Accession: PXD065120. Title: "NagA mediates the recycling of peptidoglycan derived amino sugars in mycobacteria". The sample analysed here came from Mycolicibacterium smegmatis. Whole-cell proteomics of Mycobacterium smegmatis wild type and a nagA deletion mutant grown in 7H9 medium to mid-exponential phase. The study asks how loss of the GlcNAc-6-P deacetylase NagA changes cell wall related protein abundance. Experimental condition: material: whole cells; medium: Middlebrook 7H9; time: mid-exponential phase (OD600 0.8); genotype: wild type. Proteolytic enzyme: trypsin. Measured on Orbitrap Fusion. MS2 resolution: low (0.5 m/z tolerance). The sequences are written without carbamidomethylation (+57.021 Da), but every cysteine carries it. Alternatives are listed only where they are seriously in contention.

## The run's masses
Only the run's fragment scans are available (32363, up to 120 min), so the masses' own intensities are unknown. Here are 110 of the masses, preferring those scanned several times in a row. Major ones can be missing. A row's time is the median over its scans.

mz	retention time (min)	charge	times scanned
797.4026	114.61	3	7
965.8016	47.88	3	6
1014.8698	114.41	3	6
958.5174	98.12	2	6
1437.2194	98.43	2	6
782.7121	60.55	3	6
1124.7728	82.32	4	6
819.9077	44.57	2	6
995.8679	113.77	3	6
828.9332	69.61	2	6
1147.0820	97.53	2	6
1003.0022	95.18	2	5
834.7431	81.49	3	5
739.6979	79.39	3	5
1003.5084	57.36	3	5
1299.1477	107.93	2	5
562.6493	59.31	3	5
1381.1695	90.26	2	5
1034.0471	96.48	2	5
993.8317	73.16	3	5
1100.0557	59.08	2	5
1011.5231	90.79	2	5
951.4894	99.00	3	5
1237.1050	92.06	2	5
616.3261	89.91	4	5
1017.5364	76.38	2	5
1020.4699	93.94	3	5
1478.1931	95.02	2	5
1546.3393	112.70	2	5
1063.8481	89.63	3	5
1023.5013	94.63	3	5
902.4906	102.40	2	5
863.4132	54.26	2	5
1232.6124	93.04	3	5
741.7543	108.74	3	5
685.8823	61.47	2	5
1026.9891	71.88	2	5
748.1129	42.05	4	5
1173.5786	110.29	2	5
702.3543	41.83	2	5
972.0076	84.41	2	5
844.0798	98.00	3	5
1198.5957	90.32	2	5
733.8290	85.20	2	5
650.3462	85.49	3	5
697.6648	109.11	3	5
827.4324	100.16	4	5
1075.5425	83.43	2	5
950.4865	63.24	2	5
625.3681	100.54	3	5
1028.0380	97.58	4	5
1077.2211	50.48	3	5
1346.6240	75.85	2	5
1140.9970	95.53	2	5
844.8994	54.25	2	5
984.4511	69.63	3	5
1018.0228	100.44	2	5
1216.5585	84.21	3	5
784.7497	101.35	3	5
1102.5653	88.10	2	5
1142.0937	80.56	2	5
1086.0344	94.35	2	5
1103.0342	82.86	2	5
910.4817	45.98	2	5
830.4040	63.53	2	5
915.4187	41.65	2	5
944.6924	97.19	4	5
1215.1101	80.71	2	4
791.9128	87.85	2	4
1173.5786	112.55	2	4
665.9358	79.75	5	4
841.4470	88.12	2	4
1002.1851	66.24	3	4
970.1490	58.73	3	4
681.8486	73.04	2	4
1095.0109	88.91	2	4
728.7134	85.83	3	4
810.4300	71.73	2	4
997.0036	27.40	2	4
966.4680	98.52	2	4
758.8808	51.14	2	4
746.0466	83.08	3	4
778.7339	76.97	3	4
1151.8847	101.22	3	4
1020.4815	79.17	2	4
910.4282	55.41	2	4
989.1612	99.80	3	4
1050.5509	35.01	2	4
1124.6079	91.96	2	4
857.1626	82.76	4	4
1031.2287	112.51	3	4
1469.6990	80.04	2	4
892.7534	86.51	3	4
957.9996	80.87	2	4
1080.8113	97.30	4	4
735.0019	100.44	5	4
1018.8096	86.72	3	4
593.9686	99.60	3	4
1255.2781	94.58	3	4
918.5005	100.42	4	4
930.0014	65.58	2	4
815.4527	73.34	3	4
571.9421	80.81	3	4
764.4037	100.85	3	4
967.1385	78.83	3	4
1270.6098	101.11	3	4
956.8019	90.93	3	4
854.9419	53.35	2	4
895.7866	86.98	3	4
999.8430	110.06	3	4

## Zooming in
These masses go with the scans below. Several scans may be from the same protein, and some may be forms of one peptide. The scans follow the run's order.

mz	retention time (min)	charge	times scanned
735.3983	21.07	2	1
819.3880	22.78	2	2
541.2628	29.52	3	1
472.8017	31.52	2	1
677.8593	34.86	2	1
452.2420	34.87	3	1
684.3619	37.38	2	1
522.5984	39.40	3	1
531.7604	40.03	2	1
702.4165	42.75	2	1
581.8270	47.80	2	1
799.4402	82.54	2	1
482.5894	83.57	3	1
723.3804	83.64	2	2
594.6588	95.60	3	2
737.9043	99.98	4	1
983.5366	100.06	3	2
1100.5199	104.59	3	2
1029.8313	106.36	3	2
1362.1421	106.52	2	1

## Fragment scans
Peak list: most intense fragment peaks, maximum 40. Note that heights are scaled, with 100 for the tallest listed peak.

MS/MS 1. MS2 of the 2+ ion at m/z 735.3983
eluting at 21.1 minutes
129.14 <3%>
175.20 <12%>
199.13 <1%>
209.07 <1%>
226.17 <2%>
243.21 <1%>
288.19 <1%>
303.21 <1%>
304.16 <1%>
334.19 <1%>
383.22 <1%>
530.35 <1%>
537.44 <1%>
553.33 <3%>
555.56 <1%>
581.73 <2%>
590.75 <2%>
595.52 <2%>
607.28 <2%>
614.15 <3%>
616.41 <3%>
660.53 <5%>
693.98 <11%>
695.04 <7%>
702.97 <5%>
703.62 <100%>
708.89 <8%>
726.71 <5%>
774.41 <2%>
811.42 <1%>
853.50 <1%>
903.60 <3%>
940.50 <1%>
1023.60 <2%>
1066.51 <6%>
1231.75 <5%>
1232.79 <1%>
Annotated peaks: 175.20 -> y1 | 303.21 -> y2 | 553.33 -> y4
Assignment: LLRM(+15.99)EEELHKR
Match probability: 0.90
From: ATP-dependent Clp protease ATP-binding subunit ClpC1 (clpC1, A0R574)

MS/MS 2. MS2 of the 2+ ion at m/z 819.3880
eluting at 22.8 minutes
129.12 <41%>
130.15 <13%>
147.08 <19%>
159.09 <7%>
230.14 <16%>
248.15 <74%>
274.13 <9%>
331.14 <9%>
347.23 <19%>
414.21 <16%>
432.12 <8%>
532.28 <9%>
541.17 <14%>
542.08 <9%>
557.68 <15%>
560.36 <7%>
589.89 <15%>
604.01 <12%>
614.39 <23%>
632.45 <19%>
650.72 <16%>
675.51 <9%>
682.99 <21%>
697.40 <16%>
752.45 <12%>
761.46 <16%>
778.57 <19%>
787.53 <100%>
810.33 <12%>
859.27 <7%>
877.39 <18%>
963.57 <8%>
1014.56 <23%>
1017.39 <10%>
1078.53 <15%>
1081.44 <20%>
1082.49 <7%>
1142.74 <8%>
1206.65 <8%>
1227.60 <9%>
Annotated peaks: 147.08 -> y1 | 248.15 -> y2 | 347.23 -> y3 | 614.39 -> y6 | 761.46 -> y7 | 963.57 -> y9 | 1078.53 -> y10 | 1206.65 -> y11 | 604.01 -> y11^2+ | 682.99 -> y13^2+ | 159.09 -> b2 | 274.13 -> b3 | 331.14 -> b4 | 432.12 -> b5 | 560.36 -> b6 | 675.51 -> b7 | 877.39 -> b9 | 1081.44 -> b11 | 589.89 -> b12^2+ | 129.12 -> y1-H2O | 230.14 -> y2-H2O | 414.21 -> b5-H2O | 859.27 -> b9-H2O | 532.28 -> a6 | 810.33 -> prec-H2O^2+ | 1082.49 -> b11 isotope
Assignment: TGDGTKDSDM(+15.99)GPLVTK
Match probability: 0.99
From: methylmalonate-semialdehyde dehydrogenase (CoA acylating) (MSMEI_2387, I7FBH2)

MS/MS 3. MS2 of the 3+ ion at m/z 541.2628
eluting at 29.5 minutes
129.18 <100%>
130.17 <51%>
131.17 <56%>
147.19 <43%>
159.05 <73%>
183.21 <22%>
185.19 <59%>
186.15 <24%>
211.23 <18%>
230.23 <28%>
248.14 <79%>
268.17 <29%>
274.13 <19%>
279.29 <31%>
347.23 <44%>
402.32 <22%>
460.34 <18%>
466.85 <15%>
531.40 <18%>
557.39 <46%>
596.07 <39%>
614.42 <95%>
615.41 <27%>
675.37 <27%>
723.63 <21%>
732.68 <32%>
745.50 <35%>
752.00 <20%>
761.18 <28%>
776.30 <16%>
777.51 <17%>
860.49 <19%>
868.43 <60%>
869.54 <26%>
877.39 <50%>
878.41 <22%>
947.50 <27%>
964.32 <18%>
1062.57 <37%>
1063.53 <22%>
Against scan 2, this peptide measures about 15.99 Da lighter. The peaks in common include that scan's b2, b3, b7, b9, y1, y2, y3 and y6. Moved by the same mass, divided by the ion's charge: scan 2's y7 to 745.50, y9 to 947.50, y10 to 1062.57, y11^2+ to 596.07.
Annotated peaks: 147.19 -> y1 | 248.14 -> y2 | 347.23 -> y3 | 460.34 -> y4 | 557.39 -> y5 | 279.29 -> y5^2+ | 614.42 -> y6 | 745.50 -> y7 | 860.49 -> y8 | 947.50 -> y9 | 1062.57 -> y10 | 596.07 -> y11^2+ | 732.68 -> y14^2+ | 761.18 -> y15^2+ | 159.05 -> b2 | 274.13 -> b3 | 675.37 -> b7 | 877.39 -> b9 | 129.18 -> y1-H2O | 230.23 -> y2-H2O | 723.63 -> y14-H2O^2+ | 752.00 -> y15-H2O^2+ | 131.17 -> a2 | 615.41 -> y6 isotope | 878.41 -> b9 isotope | 1063.53 -> y10 isotope
Assignment: TGDGTKDSDMGPLVTK
Match probability: 0.99
From: methylmalonate-semialdehyde dehydrogenase (CoA acylating) (MSMEI_2387, I7FBH2)

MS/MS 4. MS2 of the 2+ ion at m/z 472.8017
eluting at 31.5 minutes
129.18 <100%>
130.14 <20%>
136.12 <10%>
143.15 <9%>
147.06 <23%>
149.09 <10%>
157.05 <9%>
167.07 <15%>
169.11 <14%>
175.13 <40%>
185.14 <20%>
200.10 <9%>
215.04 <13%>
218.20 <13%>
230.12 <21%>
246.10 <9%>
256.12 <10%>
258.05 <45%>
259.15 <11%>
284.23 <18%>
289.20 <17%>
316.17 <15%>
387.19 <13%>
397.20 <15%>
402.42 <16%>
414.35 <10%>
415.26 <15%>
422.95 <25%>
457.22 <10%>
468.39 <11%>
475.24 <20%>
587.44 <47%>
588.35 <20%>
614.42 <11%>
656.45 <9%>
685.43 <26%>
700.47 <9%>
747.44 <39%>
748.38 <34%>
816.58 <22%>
Annotated peaks: 147.06 -> y1 | 218.20 -> y2 | 289.20 -> y3 | 402.42 -> y4 | 614.42 -> y6 | 685.43 -> y7 | 816.58 -> y8 | 656.45 -> b6 | 129.18 -> y1-H2O | 200.10 -> y2-H2O
Assignment: KMALVIAAK
Match probability: 0.90
From: Citrate (Pro-3S)-lyase (MSMEI_4937, I7GDG4)

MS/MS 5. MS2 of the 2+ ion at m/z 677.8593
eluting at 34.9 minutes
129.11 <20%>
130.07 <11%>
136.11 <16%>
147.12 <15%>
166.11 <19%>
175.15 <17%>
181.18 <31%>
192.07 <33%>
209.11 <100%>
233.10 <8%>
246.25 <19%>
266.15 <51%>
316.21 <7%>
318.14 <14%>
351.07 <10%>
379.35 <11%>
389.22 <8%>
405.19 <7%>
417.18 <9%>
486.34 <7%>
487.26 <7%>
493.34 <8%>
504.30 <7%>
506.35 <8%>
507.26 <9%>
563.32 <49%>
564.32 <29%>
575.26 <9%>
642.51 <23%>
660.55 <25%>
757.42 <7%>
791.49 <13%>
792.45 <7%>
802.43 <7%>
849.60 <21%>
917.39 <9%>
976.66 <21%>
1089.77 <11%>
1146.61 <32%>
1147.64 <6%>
Annotated peaks: 147.12 -> y1 | 246.25 -> y2 | 506.35 -> y4 | 563.32 -> y5 | 791.49 -> y7 | 976.66 -> y9 | 1089.77 -> y10 | 1146.61 -> y11 | 642.51 -> y12^2+ | 209.11 -> b2 | 266.15 -> b3 | 379.35 -> b4 | 493.34 -> b5 | 792.45 -> b8 | 849.60 -> b9 | 129.11 -> y1-H2O | 181.18 -> a2 | 136.11 -> Y immonium | 1147.64 -> y11 isotope
Assignment: AHGINAIDGPYVK
Match probability: 0.99
From: Citrate (Pro-3S)-lyase (MSMEI_4937, I7GDG4)

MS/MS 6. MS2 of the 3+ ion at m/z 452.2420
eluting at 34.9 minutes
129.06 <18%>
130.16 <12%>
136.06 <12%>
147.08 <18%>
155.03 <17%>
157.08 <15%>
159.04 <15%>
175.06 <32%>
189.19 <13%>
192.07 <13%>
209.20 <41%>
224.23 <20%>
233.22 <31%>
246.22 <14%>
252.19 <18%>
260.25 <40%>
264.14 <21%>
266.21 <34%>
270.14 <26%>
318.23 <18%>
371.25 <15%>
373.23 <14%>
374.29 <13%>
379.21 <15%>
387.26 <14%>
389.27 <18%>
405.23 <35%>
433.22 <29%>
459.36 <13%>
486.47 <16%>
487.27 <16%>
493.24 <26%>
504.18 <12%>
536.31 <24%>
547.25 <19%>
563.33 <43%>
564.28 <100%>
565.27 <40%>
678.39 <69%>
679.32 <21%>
Same neutral mass as scan 5, at another charge and at about the same time. The peaks in common include scan 5's b2, b3, b4, b5, y1, y2 and y5.
Annotated peaks: 147.08 -> y1 | 246.22 -> y2 | 563.33 -> y5 | 678.39 -> y6 | 209.20 -> b2 | 266.21 -> b3 | 379.21 -> b4 | 493.24 -> b5 | 564.28 -> b6 | 136.06 -> Y immonium | 565.27 -> b6 isotope | 679.32 -> y6 isotope
Assignment: AHGINAIDGPYVK
Match probability: 0.99
From: Citrate (Pro-3S)-lyase (MSMEI_4937, I7GDG4)

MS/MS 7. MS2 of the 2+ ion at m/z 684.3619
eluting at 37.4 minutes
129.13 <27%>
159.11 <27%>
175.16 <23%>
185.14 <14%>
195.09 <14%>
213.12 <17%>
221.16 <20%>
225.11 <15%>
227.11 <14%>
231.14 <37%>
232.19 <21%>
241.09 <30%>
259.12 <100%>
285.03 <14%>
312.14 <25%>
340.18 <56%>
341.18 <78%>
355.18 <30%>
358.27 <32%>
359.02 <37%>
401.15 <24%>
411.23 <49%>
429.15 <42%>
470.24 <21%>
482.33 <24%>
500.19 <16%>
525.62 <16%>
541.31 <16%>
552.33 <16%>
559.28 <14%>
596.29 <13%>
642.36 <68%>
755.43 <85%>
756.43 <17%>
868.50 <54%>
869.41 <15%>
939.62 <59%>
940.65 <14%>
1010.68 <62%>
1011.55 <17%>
Annotated peaks: 341.18 -> y3 | 470.24 -> y4 | 541.31 -> y5 | 642.36 -> y6 | 755.43 -> y7 | 868.50 -> y8 | 939.62 -> y9 | 1010.68 -> y10 | 259.12 -> b2 | 358.27 -> b3 | 429.15 -> b4 | 500.19 -> b5 | 129.13 -> y1-H2O | 241.09 -> b2-H2O | 340.18 -> b3-H2O | 411.23 -> b4-H2O | 482.33 -> b5-H2O | 231.14 -> a2 | 401.15 -> a4 | 756.43 -> y7 isotope | 869.41 -> y8 isotope | 940.65 -> y9 isotope | 1011.55 -> y10 isotope
Assignment: EEVAAIITAEHGK
Match probability: 0.99
From: methylmalonate-semialdehyde dehydrogenase (CoA acylating) (MSMEI_2387, I7FBH2)

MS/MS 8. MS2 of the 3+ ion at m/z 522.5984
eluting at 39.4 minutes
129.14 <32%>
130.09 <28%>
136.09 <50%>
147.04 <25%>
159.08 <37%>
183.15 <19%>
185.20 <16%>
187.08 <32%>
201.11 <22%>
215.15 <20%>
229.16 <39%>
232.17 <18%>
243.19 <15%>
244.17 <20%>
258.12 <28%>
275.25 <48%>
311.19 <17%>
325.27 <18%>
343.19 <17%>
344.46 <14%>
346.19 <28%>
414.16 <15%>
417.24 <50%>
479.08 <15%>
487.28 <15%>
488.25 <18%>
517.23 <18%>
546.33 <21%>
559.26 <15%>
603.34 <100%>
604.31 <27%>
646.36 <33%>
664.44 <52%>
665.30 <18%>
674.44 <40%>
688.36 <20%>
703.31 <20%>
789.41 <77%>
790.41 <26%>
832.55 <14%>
Annotated peaks: 147.04 -> y1 | 275.25 -> y3 | 346.19 -> y4 | 417.24 -> y5 | 546.33 -> y6 | 603.34 -> y7 | 674.44 -> y8 | 789.41 -> y9 | 244.17 -> b2 | 343.19 -> b3 | 414.16 -> b4 | 664.44 -> b6 | 129.14 -> y1-H2O | 201.11 -> y2-NH3 | 325.27 -> b3-H2O | 646.36 -> b13^2+ or b6-H2O | 136.09 -> Y immonium | 604.31 -> y7 isotope | 665.30 -> b6 isotope | 790.41 -> y9 isotope
Assignment: DKVASYIDAGEAAGAK
Match probability: 0.99
From: methylmalonate-semialdehyde dehydrogenase (CoA acylating) (MSMEI_2387, I7FBH2)

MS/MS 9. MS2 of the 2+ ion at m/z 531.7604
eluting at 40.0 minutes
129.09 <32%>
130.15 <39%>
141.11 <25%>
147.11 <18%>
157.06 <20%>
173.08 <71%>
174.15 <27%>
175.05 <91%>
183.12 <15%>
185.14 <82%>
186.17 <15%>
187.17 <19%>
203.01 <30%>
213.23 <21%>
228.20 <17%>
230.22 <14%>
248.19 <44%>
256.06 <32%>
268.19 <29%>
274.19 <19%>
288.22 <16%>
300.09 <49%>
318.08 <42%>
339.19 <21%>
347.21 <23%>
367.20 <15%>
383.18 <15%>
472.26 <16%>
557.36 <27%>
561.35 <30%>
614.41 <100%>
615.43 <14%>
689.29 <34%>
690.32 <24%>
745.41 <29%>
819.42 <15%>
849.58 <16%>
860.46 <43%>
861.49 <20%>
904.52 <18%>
Relative to scan 3, this peptide measures about 559.26 Da lighter. Shared peaks include scan 3's y1, y2, y3, y5, y6, y7 and y8. Shifted by that mass: that scan's b9 to 318.08 (b3 here).
Annotated peaks: 147.11 -> y1 | 248.19 -> y2 | 347.21 -> y3 | 557.36 -> y5 | 614.41 -> y6 | 745.41 -> y7 | 860.46 -> y8 | 203.01 -> b2 | 318.08 -> b3 | 129.09 -> y1-H2O | 230.22 -> y2-H2O | 185.14 -> b2-H2O | 300.09 -> b3-H2O | 175.05 -> a2 | 615.43 -> y6 isotope | 861.49 -> y8 isotope
Assignment: DSDMGPLVTK
Match probability: 0.99
From: methylmalonate-semialdehyde dehydrogenase (CoA acylating) (MSMEI_2387, I7FBH2)

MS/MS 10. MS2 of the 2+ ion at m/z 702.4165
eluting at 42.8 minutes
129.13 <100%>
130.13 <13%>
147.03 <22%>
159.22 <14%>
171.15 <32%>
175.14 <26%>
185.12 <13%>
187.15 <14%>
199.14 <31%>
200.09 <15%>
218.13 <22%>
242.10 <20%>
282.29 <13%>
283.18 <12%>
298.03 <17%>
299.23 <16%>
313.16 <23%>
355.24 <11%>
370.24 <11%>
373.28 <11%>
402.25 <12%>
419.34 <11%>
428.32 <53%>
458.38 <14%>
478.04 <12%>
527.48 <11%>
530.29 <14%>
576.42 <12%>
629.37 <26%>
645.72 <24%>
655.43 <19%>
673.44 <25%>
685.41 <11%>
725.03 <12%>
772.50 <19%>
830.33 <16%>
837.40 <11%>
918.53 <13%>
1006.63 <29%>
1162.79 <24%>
Annotated peaks: 147.03 -> y1 | 218.13 -> y2 | 428.32 -> y4 | 673.44 -> y7 | 772.50 -> y8 | 1006.63 -> y10 | 1162.79 -> y12 | 242.10 -> b2 | 299.23 -> b3 | 629.37 -> b13^2+ | 129.13 -> y1-H2O | 313.16 -> y3-H2O | 655.43 -> y7-H2O | 282.29 -> b3-NH3 | 370.24 -> a4
Assignment: IKGVSFVGSTPIAK
Match probability: 0.99
From: methylmalonate-semialdehyde dehydrogenase (CoA acylating) (MSMEI_2387, I7FBH2)

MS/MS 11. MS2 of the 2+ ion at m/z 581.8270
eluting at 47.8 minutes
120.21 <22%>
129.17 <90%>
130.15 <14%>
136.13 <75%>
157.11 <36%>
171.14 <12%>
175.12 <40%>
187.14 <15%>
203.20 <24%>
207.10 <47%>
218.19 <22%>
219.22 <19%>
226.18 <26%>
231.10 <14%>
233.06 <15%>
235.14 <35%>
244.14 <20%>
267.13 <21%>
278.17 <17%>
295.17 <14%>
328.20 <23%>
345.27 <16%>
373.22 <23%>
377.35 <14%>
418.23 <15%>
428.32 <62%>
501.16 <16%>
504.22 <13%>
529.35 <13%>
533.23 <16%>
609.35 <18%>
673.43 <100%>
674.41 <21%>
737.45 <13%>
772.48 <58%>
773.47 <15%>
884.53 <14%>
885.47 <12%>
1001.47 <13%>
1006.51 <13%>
Compared with scan 10, the neutral mass is about 241.18 Da lighter. The peaks in common include scan 10's y2, y4, y7, y8 and y10.
Annotated peaks: 218.19 -> y2 | 428.32 -> y4 | 529.35 -> y5 | 673.43 -> y7 | 772.48 -> y8 | 1006.51 -> y10 | 157.11 -> b2 | 244.14 -> b3 | 226.18 -> b3-H2O | 373.22 -> b4-H2O | 129.17 -> a2 | 120.21 -> F immonium | 674.41 -> y7 isotope | 773.47 -> y8 isotope
Assignment: GVSFVGSTPIAK
Match probability: 0.99
From: methylmalonate-semialdehyde dehydrogenase (CoA acylating) (MSMEI_2387, I7FBH2)

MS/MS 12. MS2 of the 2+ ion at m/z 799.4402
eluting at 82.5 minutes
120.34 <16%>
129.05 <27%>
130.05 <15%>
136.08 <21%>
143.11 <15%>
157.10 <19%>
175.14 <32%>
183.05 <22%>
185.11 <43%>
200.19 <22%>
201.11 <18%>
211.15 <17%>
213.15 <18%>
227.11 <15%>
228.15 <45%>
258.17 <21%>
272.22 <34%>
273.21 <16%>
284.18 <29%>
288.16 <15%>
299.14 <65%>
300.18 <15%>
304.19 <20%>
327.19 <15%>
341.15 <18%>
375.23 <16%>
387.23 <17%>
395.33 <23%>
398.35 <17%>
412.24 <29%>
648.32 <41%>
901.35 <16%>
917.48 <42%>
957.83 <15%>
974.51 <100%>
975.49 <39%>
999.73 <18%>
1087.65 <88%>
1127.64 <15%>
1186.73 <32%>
Annotated peaks: 175.14 -> y1 | 288.16 -> y2 | 375.23 -> y3 | 648.32 -> y6 | 917.48 -> y9 | 974.51 -> y10 | 1087.65 -> y11 | 1186.73 -> y12 | 228.15 -> b2 | 299.14 -> b3 | 412.24 -> b4 | 157.10 -> y1-H2O | 211.15 -> b2-NH3 | 395.33 -> b4-NH3 | 200.19 -> a2 | 975.49 -> y10 isotope
Assignment: VQALVLGPGDMAASLR
Match probability: 0.99
From: Citrate (Pro-3S)-lyase (MSMEI_4937, I7GDG4)

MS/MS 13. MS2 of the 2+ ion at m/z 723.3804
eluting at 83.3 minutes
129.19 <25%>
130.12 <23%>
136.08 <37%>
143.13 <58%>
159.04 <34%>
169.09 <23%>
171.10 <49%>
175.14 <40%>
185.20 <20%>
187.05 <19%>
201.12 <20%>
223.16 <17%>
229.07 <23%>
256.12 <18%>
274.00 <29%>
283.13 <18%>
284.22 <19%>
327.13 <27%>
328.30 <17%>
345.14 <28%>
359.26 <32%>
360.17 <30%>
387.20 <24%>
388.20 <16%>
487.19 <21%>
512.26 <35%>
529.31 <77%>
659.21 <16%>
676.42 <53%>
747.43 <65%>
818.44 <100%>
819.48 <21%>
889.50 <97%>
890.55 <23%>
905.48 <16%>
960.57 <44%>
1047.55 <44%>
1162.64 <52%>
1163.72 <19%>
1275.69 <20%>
Annotated peaks: 175.14 -> y1 | 529.31 -> y4 | 676.42 -> y5 | 747.43 -> y6 | 818.44 -> y7 | 889.50 -> y8 | 960.57 -> y9 | 1047.55 -> y10 | 1162.64 -> y11 | 1275.69 -> y12 | 171.10 -> b2 | 284.22 -> b3 | 512.26 -> y4-NH3 | 143.13 -> a2 | 256.12 -> a3 | 159.04 -> W immonium | 819.48 -> y7 isotope | 890.55 -> y8 isotope | 1163.72 -> y11 isotope
Assignment: AVIDSAAAAFPAWR
Match probability: 0.99
From: methylmalonate-semialdehyde dehydrogenase (CoA acylating) (MSMEI_2387, I7FBH2)

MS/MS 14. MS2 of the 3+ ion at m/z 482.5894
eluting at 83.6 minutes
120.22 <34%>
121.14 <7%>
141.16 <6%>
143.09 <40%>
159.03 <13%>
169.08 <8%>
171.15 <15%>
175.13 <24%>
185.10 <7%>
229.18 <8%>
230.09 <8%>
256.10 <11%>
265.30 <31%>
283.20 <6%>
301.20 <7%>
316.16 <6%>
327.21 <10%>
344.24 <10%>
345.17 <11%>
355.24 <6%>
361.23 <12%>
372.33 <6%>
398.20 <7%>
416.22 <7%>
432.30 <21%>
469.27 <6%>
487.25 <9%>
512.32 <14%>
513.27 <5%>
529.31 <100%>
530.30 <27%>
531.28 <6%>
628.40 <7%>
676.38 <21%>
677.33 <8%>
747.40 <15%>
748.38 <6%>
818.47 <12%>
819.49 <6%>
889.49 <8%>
The same neutral mass as scan 13, at another charge and at about the same time. Shared peaks include that scan's b2, y1, y4, y5, y6, y7 and y8.
Annotated peaks: 175.13 -> y1 | 361.23 -> y2 | 432.30 -> y3 | 529.31 -> y4 | 265.30 -> y4^2+ | 676.38 -> y5 | 747.40 -> y6 | 818.47 -> y7 | 889.49 -> y8 | 171.15 -> b2 | 628.40 -> b7 | 344.24 -> y2-NH3 | 512.32 -> y4-NH3 | 143.09 -> a2 | 120.22 -> F immonium | 159.03 -> W immonium | 513.27 -> y4-NH3 isotope | 530.30 -> y4 isotope | 677.33 -> y5 isotope | 748.38 -> y6 isotope | 819.49 -> y7 isotope
Assignment: AVIDSAAAAFPAWR
Match probability: 0.99
From: methylmalonate-semialdehyde dehydrogenase (CoA acylating) (MSMEI_2387, I7FBH2)

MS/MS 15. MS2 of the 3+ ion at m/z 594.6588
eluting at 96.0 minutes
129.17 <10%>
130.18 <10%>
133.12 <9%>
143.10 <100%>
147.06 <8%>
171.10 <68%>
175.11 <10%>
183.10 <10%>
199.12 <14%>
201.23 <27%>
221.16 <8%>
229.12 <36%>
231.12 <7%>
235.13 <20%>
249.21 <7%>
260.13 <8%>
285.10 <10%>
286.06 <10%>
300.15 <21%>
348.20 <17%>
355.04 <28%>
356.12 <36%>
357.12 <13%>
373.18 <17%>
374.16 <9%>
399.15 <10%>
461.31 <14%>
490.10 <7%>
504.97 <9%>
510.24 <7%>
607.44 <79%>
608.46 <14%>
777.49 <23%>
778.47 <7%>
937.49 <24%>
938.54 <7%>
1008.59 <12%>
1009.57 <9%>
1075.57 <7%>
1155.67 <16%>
Annotated peaks: 147.06 -> y1 | 260.13 -> y2 | 373.18 -> y3 | 510.24 -> y4 | 607.44 -> y5 | 777.49 -> y7 | 937.49 -> y8 | 1008.59 -> y9 | 504.97 -> y9^2+ | 1155.67 -> y10 | 171.10 -> b2 | 300.15 -> b3 | 399.15 -> b4 | 129.17 -> y1-H2O | 130.18 -> y1-NH3 | 143.10 -> a2 | 608.46 -> y5 isotope | 778.47 -> y7 isotope | 938.54 -> y8 isotope | 1009.57 -> y9 isotope
Assignment: GLEVVEFACGIPHLLK
Match probability: 0.99
From: methylmalonate-semialdehyde dehydrogenase (CoA acylating) (MSMEI_2387, I7FBH2)

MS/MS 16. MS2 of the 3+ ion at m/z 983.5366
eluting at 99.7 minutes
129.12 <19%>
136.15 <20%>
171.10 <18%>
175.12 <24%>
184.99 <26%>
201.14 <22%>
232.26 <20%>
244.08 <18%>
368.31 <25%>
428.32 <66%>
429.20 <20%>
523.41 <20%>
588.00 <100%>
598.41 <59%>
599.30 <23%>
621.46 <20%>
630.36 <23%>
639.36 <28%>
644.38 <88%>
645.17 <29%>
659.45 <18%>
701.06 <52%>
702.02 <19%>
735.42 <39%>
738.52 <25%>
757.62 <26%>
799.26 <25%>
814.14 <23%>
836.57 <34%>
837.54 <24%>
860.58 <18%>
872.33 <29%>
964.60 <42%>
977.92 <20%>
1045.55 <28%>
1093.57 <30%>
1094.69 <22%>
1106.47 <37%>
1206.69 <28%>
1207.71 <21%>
Annotated peaks: 175.12 -> y1 | 232.26 -> y2 | 428.32 -> y4 | 598.41 -> y6 | 735.42 -> y7 | 368.31 -> y7^2+ | 836.57 -> y8 | 964.60 -> y9 | 1093.57 -> y10 | 1206.69 -> y11 | 1106.47 -> y20^2+ | 201.14 -> b2 | 639.36 -> b6 | 738.52 -> b7 | 588.00 -> b11^2+ | 644.38 -> b12^2+ | 701.06 -> b13^2+ | 757.62 -> b14^2+ | 872.33 -> b16^2+ | 523.41 -> y5-H2O | 799.26 -> b15-H2O^2+ | 977.92 -> prec-H2O^3+ | 429.20 -> y4 isotope | 599.30 -> y6 isotope | 1094.69 -> y10 isotope | 1207.71 -> y11 isotope
Assignment: VTDVSHVHALDLLLTQLEQTHGLPVGR
Match probability: 0.99
From: Citrate (Pro-3S)-lyase (MSMEI_4937, I7GDG4)

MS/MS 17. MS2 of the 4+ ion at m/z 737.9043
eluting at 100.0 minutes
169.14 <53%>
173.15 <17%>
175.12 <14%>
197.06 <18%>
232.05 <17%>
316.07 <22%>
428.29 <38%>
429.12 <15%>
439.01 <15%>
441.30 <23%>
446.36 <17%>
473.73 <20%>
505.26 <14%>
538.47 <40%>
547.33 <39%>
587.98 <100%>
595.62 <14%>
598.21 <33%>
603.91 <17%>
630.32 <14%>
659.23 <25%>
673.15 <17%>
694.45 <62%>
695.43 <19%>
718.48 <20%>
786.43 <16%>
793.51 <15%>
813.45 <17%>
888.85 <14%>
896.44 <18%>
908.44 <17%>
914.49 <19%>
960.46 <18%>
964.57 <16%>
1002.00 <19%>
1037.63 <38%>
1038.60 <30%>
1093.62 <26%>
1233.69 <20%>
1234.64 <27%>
The same neutral mass as scan 16, at another charge and at about the same time. Shared peaks include scan 16's b11^2+, y1, y2, y4, y6, y9 and y10.
Annotated peaks: 175.12 -> y1 | 232.05 -> y2 | 428.29 -> y4 | 598.21 -> y6 | 964.57 -> y9 | 1093.62 -> y10 | 547.33 -> y10^2+ | 603.91 -> y11^2+ | 1002.00 -> y18^2+ | 1037.63 -> y19^2+ | 316.07 -> b3 | 587.98 -> b11^2+ | 173.15 -> a2 | 718.48 -> y13^2+ or y7-NH3 | 429.12 -> y4 isotope
Assignment: VTDVSHVHALDLLLTQLEQTHGLPVGR
Match probability: 0.99
From: Citrate (Pro-3S)-lyase (MSMEI_4937, I7GDG4)

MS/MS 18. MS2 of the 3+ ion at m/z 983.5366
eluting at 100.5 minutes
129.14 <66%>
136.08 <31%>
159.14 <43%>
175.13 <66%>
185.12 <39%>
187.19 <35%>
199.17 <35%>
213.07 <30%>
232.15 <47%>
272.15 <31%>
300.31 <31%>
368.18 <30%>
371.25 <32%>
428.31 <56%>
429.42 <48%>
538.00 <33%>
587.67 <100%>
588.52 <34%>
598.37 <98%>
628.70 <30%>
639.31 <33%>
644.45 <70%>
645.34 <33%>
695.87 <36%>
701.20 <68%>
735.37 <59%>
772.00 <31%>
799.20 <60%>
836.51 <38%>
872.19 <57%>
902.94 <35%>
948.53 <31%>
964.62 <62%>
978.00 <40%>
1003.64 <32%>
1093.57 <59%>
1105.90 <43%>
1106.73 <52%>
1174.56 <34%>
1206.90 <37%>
The same precursor as scan 16. Shared peaks include that scan's y2, y4, y6, y7, y7^2+, y8, y9 and y10.
Annotated peaks: 175.13 -> y1 | 232.15 -> y2 | 428.31 -> y4 | 598.37 -> y6 | 735.37 -> y7 | 368.18 -> y7^2+ | 836.51 -> y8 | 964.62 -> y9 | 1093.57 -> y10 | 639.31 -> b6 | 1174.56 -> b11 | 644.45 -> b12^2+ | 701.20 -> b13^2+ | 872.19 -> b16^2+
Assignment: VTDVSHVHALDLLLTQLEQTHGLPVGR
Match probability: 0.99
From: Citrate (Pro-3S)-lyase (MSMEI_4937, I7GDG4)

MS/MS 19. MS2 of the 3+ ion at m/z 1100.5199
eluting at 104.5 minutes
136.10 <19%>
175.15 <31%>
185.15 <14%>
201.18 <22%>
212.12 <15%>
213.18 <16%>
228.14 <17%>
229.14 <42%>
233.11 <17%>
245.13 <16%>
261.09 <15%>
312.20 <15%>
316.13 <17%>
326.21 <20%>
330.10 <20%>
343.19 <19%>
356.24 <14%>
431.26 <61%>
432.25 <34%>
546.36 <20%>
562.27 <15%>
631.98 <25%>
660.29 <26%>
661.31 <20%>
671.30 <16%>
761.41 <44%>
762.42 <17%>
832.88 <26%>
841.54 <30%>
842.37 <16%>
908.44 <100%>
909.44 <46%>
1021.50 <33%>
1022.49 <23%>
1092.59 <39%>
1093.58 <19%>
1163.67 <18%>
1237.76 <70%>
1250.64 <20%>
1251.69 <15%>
Annotated peaks: 175.15 -> y1 | 431.26 -> y5 | 546.36 -> y6 | 660.29 -> y7 | 761.41 -> y8 | 908.44 -> y9 | 1021.50 -> y10 | 1092.59 -> y11 | 1250.64 -> y13 | 841.54 -> y17^2+ | 229.14 -> b2 | 330.10 -> b3 | 1163.67 -> b10 | 228.14 -> y2-H2O | 356.24 -> y4-H2O | 1237.76 -> y24-H2O^2+ | 212.12 -> b2-NH3 | 312.20 -> b3-H2O | 201.18 -> a2 | 832.88 -> y17-NH3^2+ or y17-H2O^2+ | 136.10 -> Y immonium | 762.42 -> y8 isotope | 909.44 -> y9 isotope | 1093.58 -> y11 isotope | 1251.69 -> y13 isotope
Assignment: VETYDEALELINNNPYGNGTAIFTNDGGAAR
Match probability: 0.90
From: methylmalonate-semialdehyde dehydrogenase (CoA acylating) (MSMEI_2387, I7FBH2)

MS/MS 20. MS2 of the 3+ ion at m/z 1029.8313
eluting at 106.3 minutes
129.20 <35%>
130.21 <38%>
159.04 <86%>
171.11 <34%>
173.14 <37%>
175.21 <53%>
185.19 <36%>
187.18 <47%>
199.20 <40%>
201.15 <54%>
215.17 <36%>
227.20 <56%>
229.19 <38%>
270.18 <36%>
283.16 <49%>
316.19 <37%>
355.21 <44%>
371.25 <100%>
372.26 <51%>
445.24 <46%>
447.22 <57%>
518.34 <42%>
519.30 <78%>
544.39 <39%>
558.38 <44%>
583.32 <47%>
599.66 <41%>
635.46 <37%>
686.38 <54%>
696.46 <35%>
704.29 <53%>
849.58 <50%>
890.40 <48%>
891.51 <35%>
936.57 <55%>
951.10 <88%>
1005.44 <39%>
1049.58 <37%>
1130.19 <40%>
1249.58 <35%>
Annotated peaks: 519.30 -> y5 | 704.29 -> y7 | 890.40 -> y9 | 1005.44 -> y10 | 227.20 -> b2 | 129.20 -> y1-H2O | 199.20 -> a2 | 159.04 -> W immonium | 891.51 -> y9 isotope
Assignment: ILFEEIGPGQLVTVDVEGWDGEGQGEDAK
Match probability: 0.60
From: ATP-dependent Clp protease ATP-binding subunit ClpC1 (clpC1, A0R574), if the peptide is right

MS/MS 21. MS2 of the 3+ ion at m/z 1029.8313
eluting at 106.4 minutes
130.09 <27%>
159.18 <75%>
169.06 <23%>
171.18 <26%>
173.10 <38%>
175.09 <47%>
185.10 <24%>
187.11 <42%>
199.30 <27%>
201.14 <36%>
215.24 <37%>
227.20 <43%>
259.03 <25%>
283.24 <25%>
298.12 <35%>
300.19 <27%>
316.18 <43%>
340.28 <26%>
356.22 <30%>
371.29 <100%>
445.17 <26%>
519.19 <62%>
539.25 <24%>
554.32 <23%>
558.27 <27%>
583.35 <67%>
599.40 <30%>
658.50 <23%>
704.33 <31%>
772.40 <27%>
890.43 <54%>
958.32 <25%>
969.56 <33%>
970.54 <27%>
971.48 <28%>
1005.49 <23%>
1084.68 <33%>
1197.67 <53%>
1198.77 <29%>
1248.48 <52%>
Annotated peaks: 519.19 -> y5 | 704.33 -> y7 | 890.43 -> y9 | 1005.49 -> y10 | 1248.48 -> y12 | 227.20 -> b2 | 1084.68 -> b10 | 1197.67 -> b11 | 130.09 -> y1-NH3 | 201.14 -> y2-NH3 | 316.18 -> y3-NH3 | 445.17 -> y4-NH3 | 356.22 -> b3-H2O | 199.30 -> a2 | 159.18 -> W immonium | 1198.77 -> b11 isotope
Assignment: ILFEEIGPGQLVTVDVEGWDGEGQGEDAK
Match probability: 0.90
From: ATP-dependent Clp protease ATP-binding subunit ClpC1 (clpC1, A0R574)

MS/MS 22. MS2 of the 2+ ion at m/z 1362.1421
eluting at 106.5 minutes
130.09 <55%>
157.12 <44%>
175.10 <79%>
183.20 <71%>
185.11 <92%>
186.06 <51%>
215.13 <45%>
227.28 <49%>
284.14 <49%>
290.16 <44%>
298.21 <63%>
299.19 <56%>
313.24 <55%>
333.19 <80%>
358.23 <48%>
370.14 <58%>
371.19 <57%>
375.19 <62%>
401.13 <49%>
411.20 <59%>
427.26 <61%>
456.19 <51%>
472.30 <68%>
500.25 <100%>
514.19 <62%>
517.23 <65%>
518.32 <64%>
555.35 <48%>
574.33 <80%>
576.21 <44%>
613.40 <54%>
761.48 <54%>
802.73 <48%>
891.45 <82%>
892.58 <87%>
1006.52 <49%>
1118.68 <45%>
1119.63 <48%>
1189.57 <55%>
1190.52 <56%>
Annotated peaks: 175.10 -> y1 | 290.16 -> y2 | 427.26 -> y3 | 574.33 -> y4 | 891.45 -> y7 | 1006.52 -> y8 | 1119.63 -> y9 | 185.11 -> b2 | 370.14 -> b4 | 517.23 -> b5 | 500.25 -> b5-NH3 | 613.40 -> b6-NH3 | 157.12 -> a2 or y1-H2O
Assignment: ALANFLFGDDDALIQIDMGEFHDR
Match probability: 0.90
From: ATP-dependent Clp protease ATP-binding subunit ClpC1 (clpC1, A0R574)

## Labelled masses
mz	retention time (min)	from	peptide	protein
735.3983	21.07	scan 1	LLRM(+15.99)EEELHKR	clpC1
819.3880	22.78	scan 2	TGDGTKDSDM(+15.99)GPLVTK	methylmalonate-semialdehyde dehydrogenase (CoA acylating) (I7FBH2)
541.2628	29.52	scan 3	TGDGTKDSDMGPLVTK	methylmalonate-semialdehyde dehydrogenase (CoA acylating) (I7FBH2)
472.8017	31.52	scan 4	KMALVIAAK	Citrate (Pro-3S)-lyase (I7GDG4)
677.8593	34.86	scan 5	AHGINAIDGPYVK	Citrate (Pro-3S)-lyase (I7GDG4)
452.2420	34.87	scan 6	AHGINAIDGPYVK	Citrate (Pro-3S)-lyase (I7GDG4)
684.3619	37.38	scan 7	EEVAAIITAEHGK	methylmalonate-semialdehyde dehydrogenase (CoA acylating) (I7FBH2)
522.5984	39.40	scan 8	DKVASYIDAGEAAGAK	methylmalonate-semialdehyde dehydrogenase (CoA acylating) (I7FBH2)
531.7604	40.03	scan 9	DSDMGPLVTK	methylmalonate-semialdehyde dehydrogenase (CoA acylating) (I7FBH2)
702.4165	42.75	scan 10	IKGVSFVGSTPIAK	methylmalonate-semialdehyde dehydrogenase (CoA acylating) (I7FBH2)
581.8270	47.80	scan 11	GVSFVGSTPIAK	methylmalonate-semialdehyde dehydrogenase (CoA acylating) (I7FBH2)
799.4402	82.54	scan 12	VQALVLGPGDMAASLR	Citrate (Pro-3S)-lyase (I7GDG4)
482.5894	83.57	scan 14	AVIDSAAAAFPAWR	methylmalonate-semialdehyde dehydrogenase (CoA acylating) (I7FBH2)
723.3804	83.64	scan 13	AVIDSAAAAFPAWR	methylmalonate-semialdehyde dehydrogenase (CoA acylating) (I7FBH2)
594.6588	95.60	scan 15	GLEVVEFACGIPHLLK	methylmalonate-semialdehyde dehydrogenase (CoA acylating) (I7FBH2)
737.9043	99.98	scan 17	VTDVSHVHALDLLLTQLEQTHGLPVGR	Citrate (Pro-3S)-lyase (I7GDG4)
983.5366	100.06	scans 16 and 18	VTDVSHVHALDLLLTQLEQTHGLPVGR	Citrate (Pro-3S)-lyase (I7GDG4)
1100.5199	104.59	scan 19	VETYDEALELINNNPYGNGTAIFTNDGGAAR	methylmalonate-semialdehyde dehydrogenase (CoA acylating) (I7FBH2)
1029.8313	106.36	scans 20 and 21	ILFEEIGPGQLVTVDVEGWDGEGQGEDAK	clpC1
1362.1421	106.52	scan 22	ALANFLFGDDDALIQIDMGEFHDR	clpC1

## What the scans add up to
- Scans 1, 21 and 22: 3 peptides of ATP-dependent Clp protease ATP-binding subunit ClpC1 (clpC1, A0R574). These scans cover residues 507-517, 565-588 and 789-817 of its 848 residues. Scan 20 may belong here too.
- Scans 2, 3, 7, 8, 9, 10, 11, 13, 14, 15 and 19: 9 peptides of methylmalonate-semialdehyde dehydrogenase (CoA acylating) (MSMEI_2387, I7FBH2). These scans cover residues 46-59, 82-94, 106-121, 219-232, 311-326, 330-345 and 393-423 of its 497 residues.
- Scans 4, 5, 6, 12, 16, 17 and 18: 4 peptides of Citrate (Pro-3S)-lyase (MSMEI_4937, I7GDG4). These scans cover residues 111-137, 162-177, 209-221 and 302-310 of its 327 residues.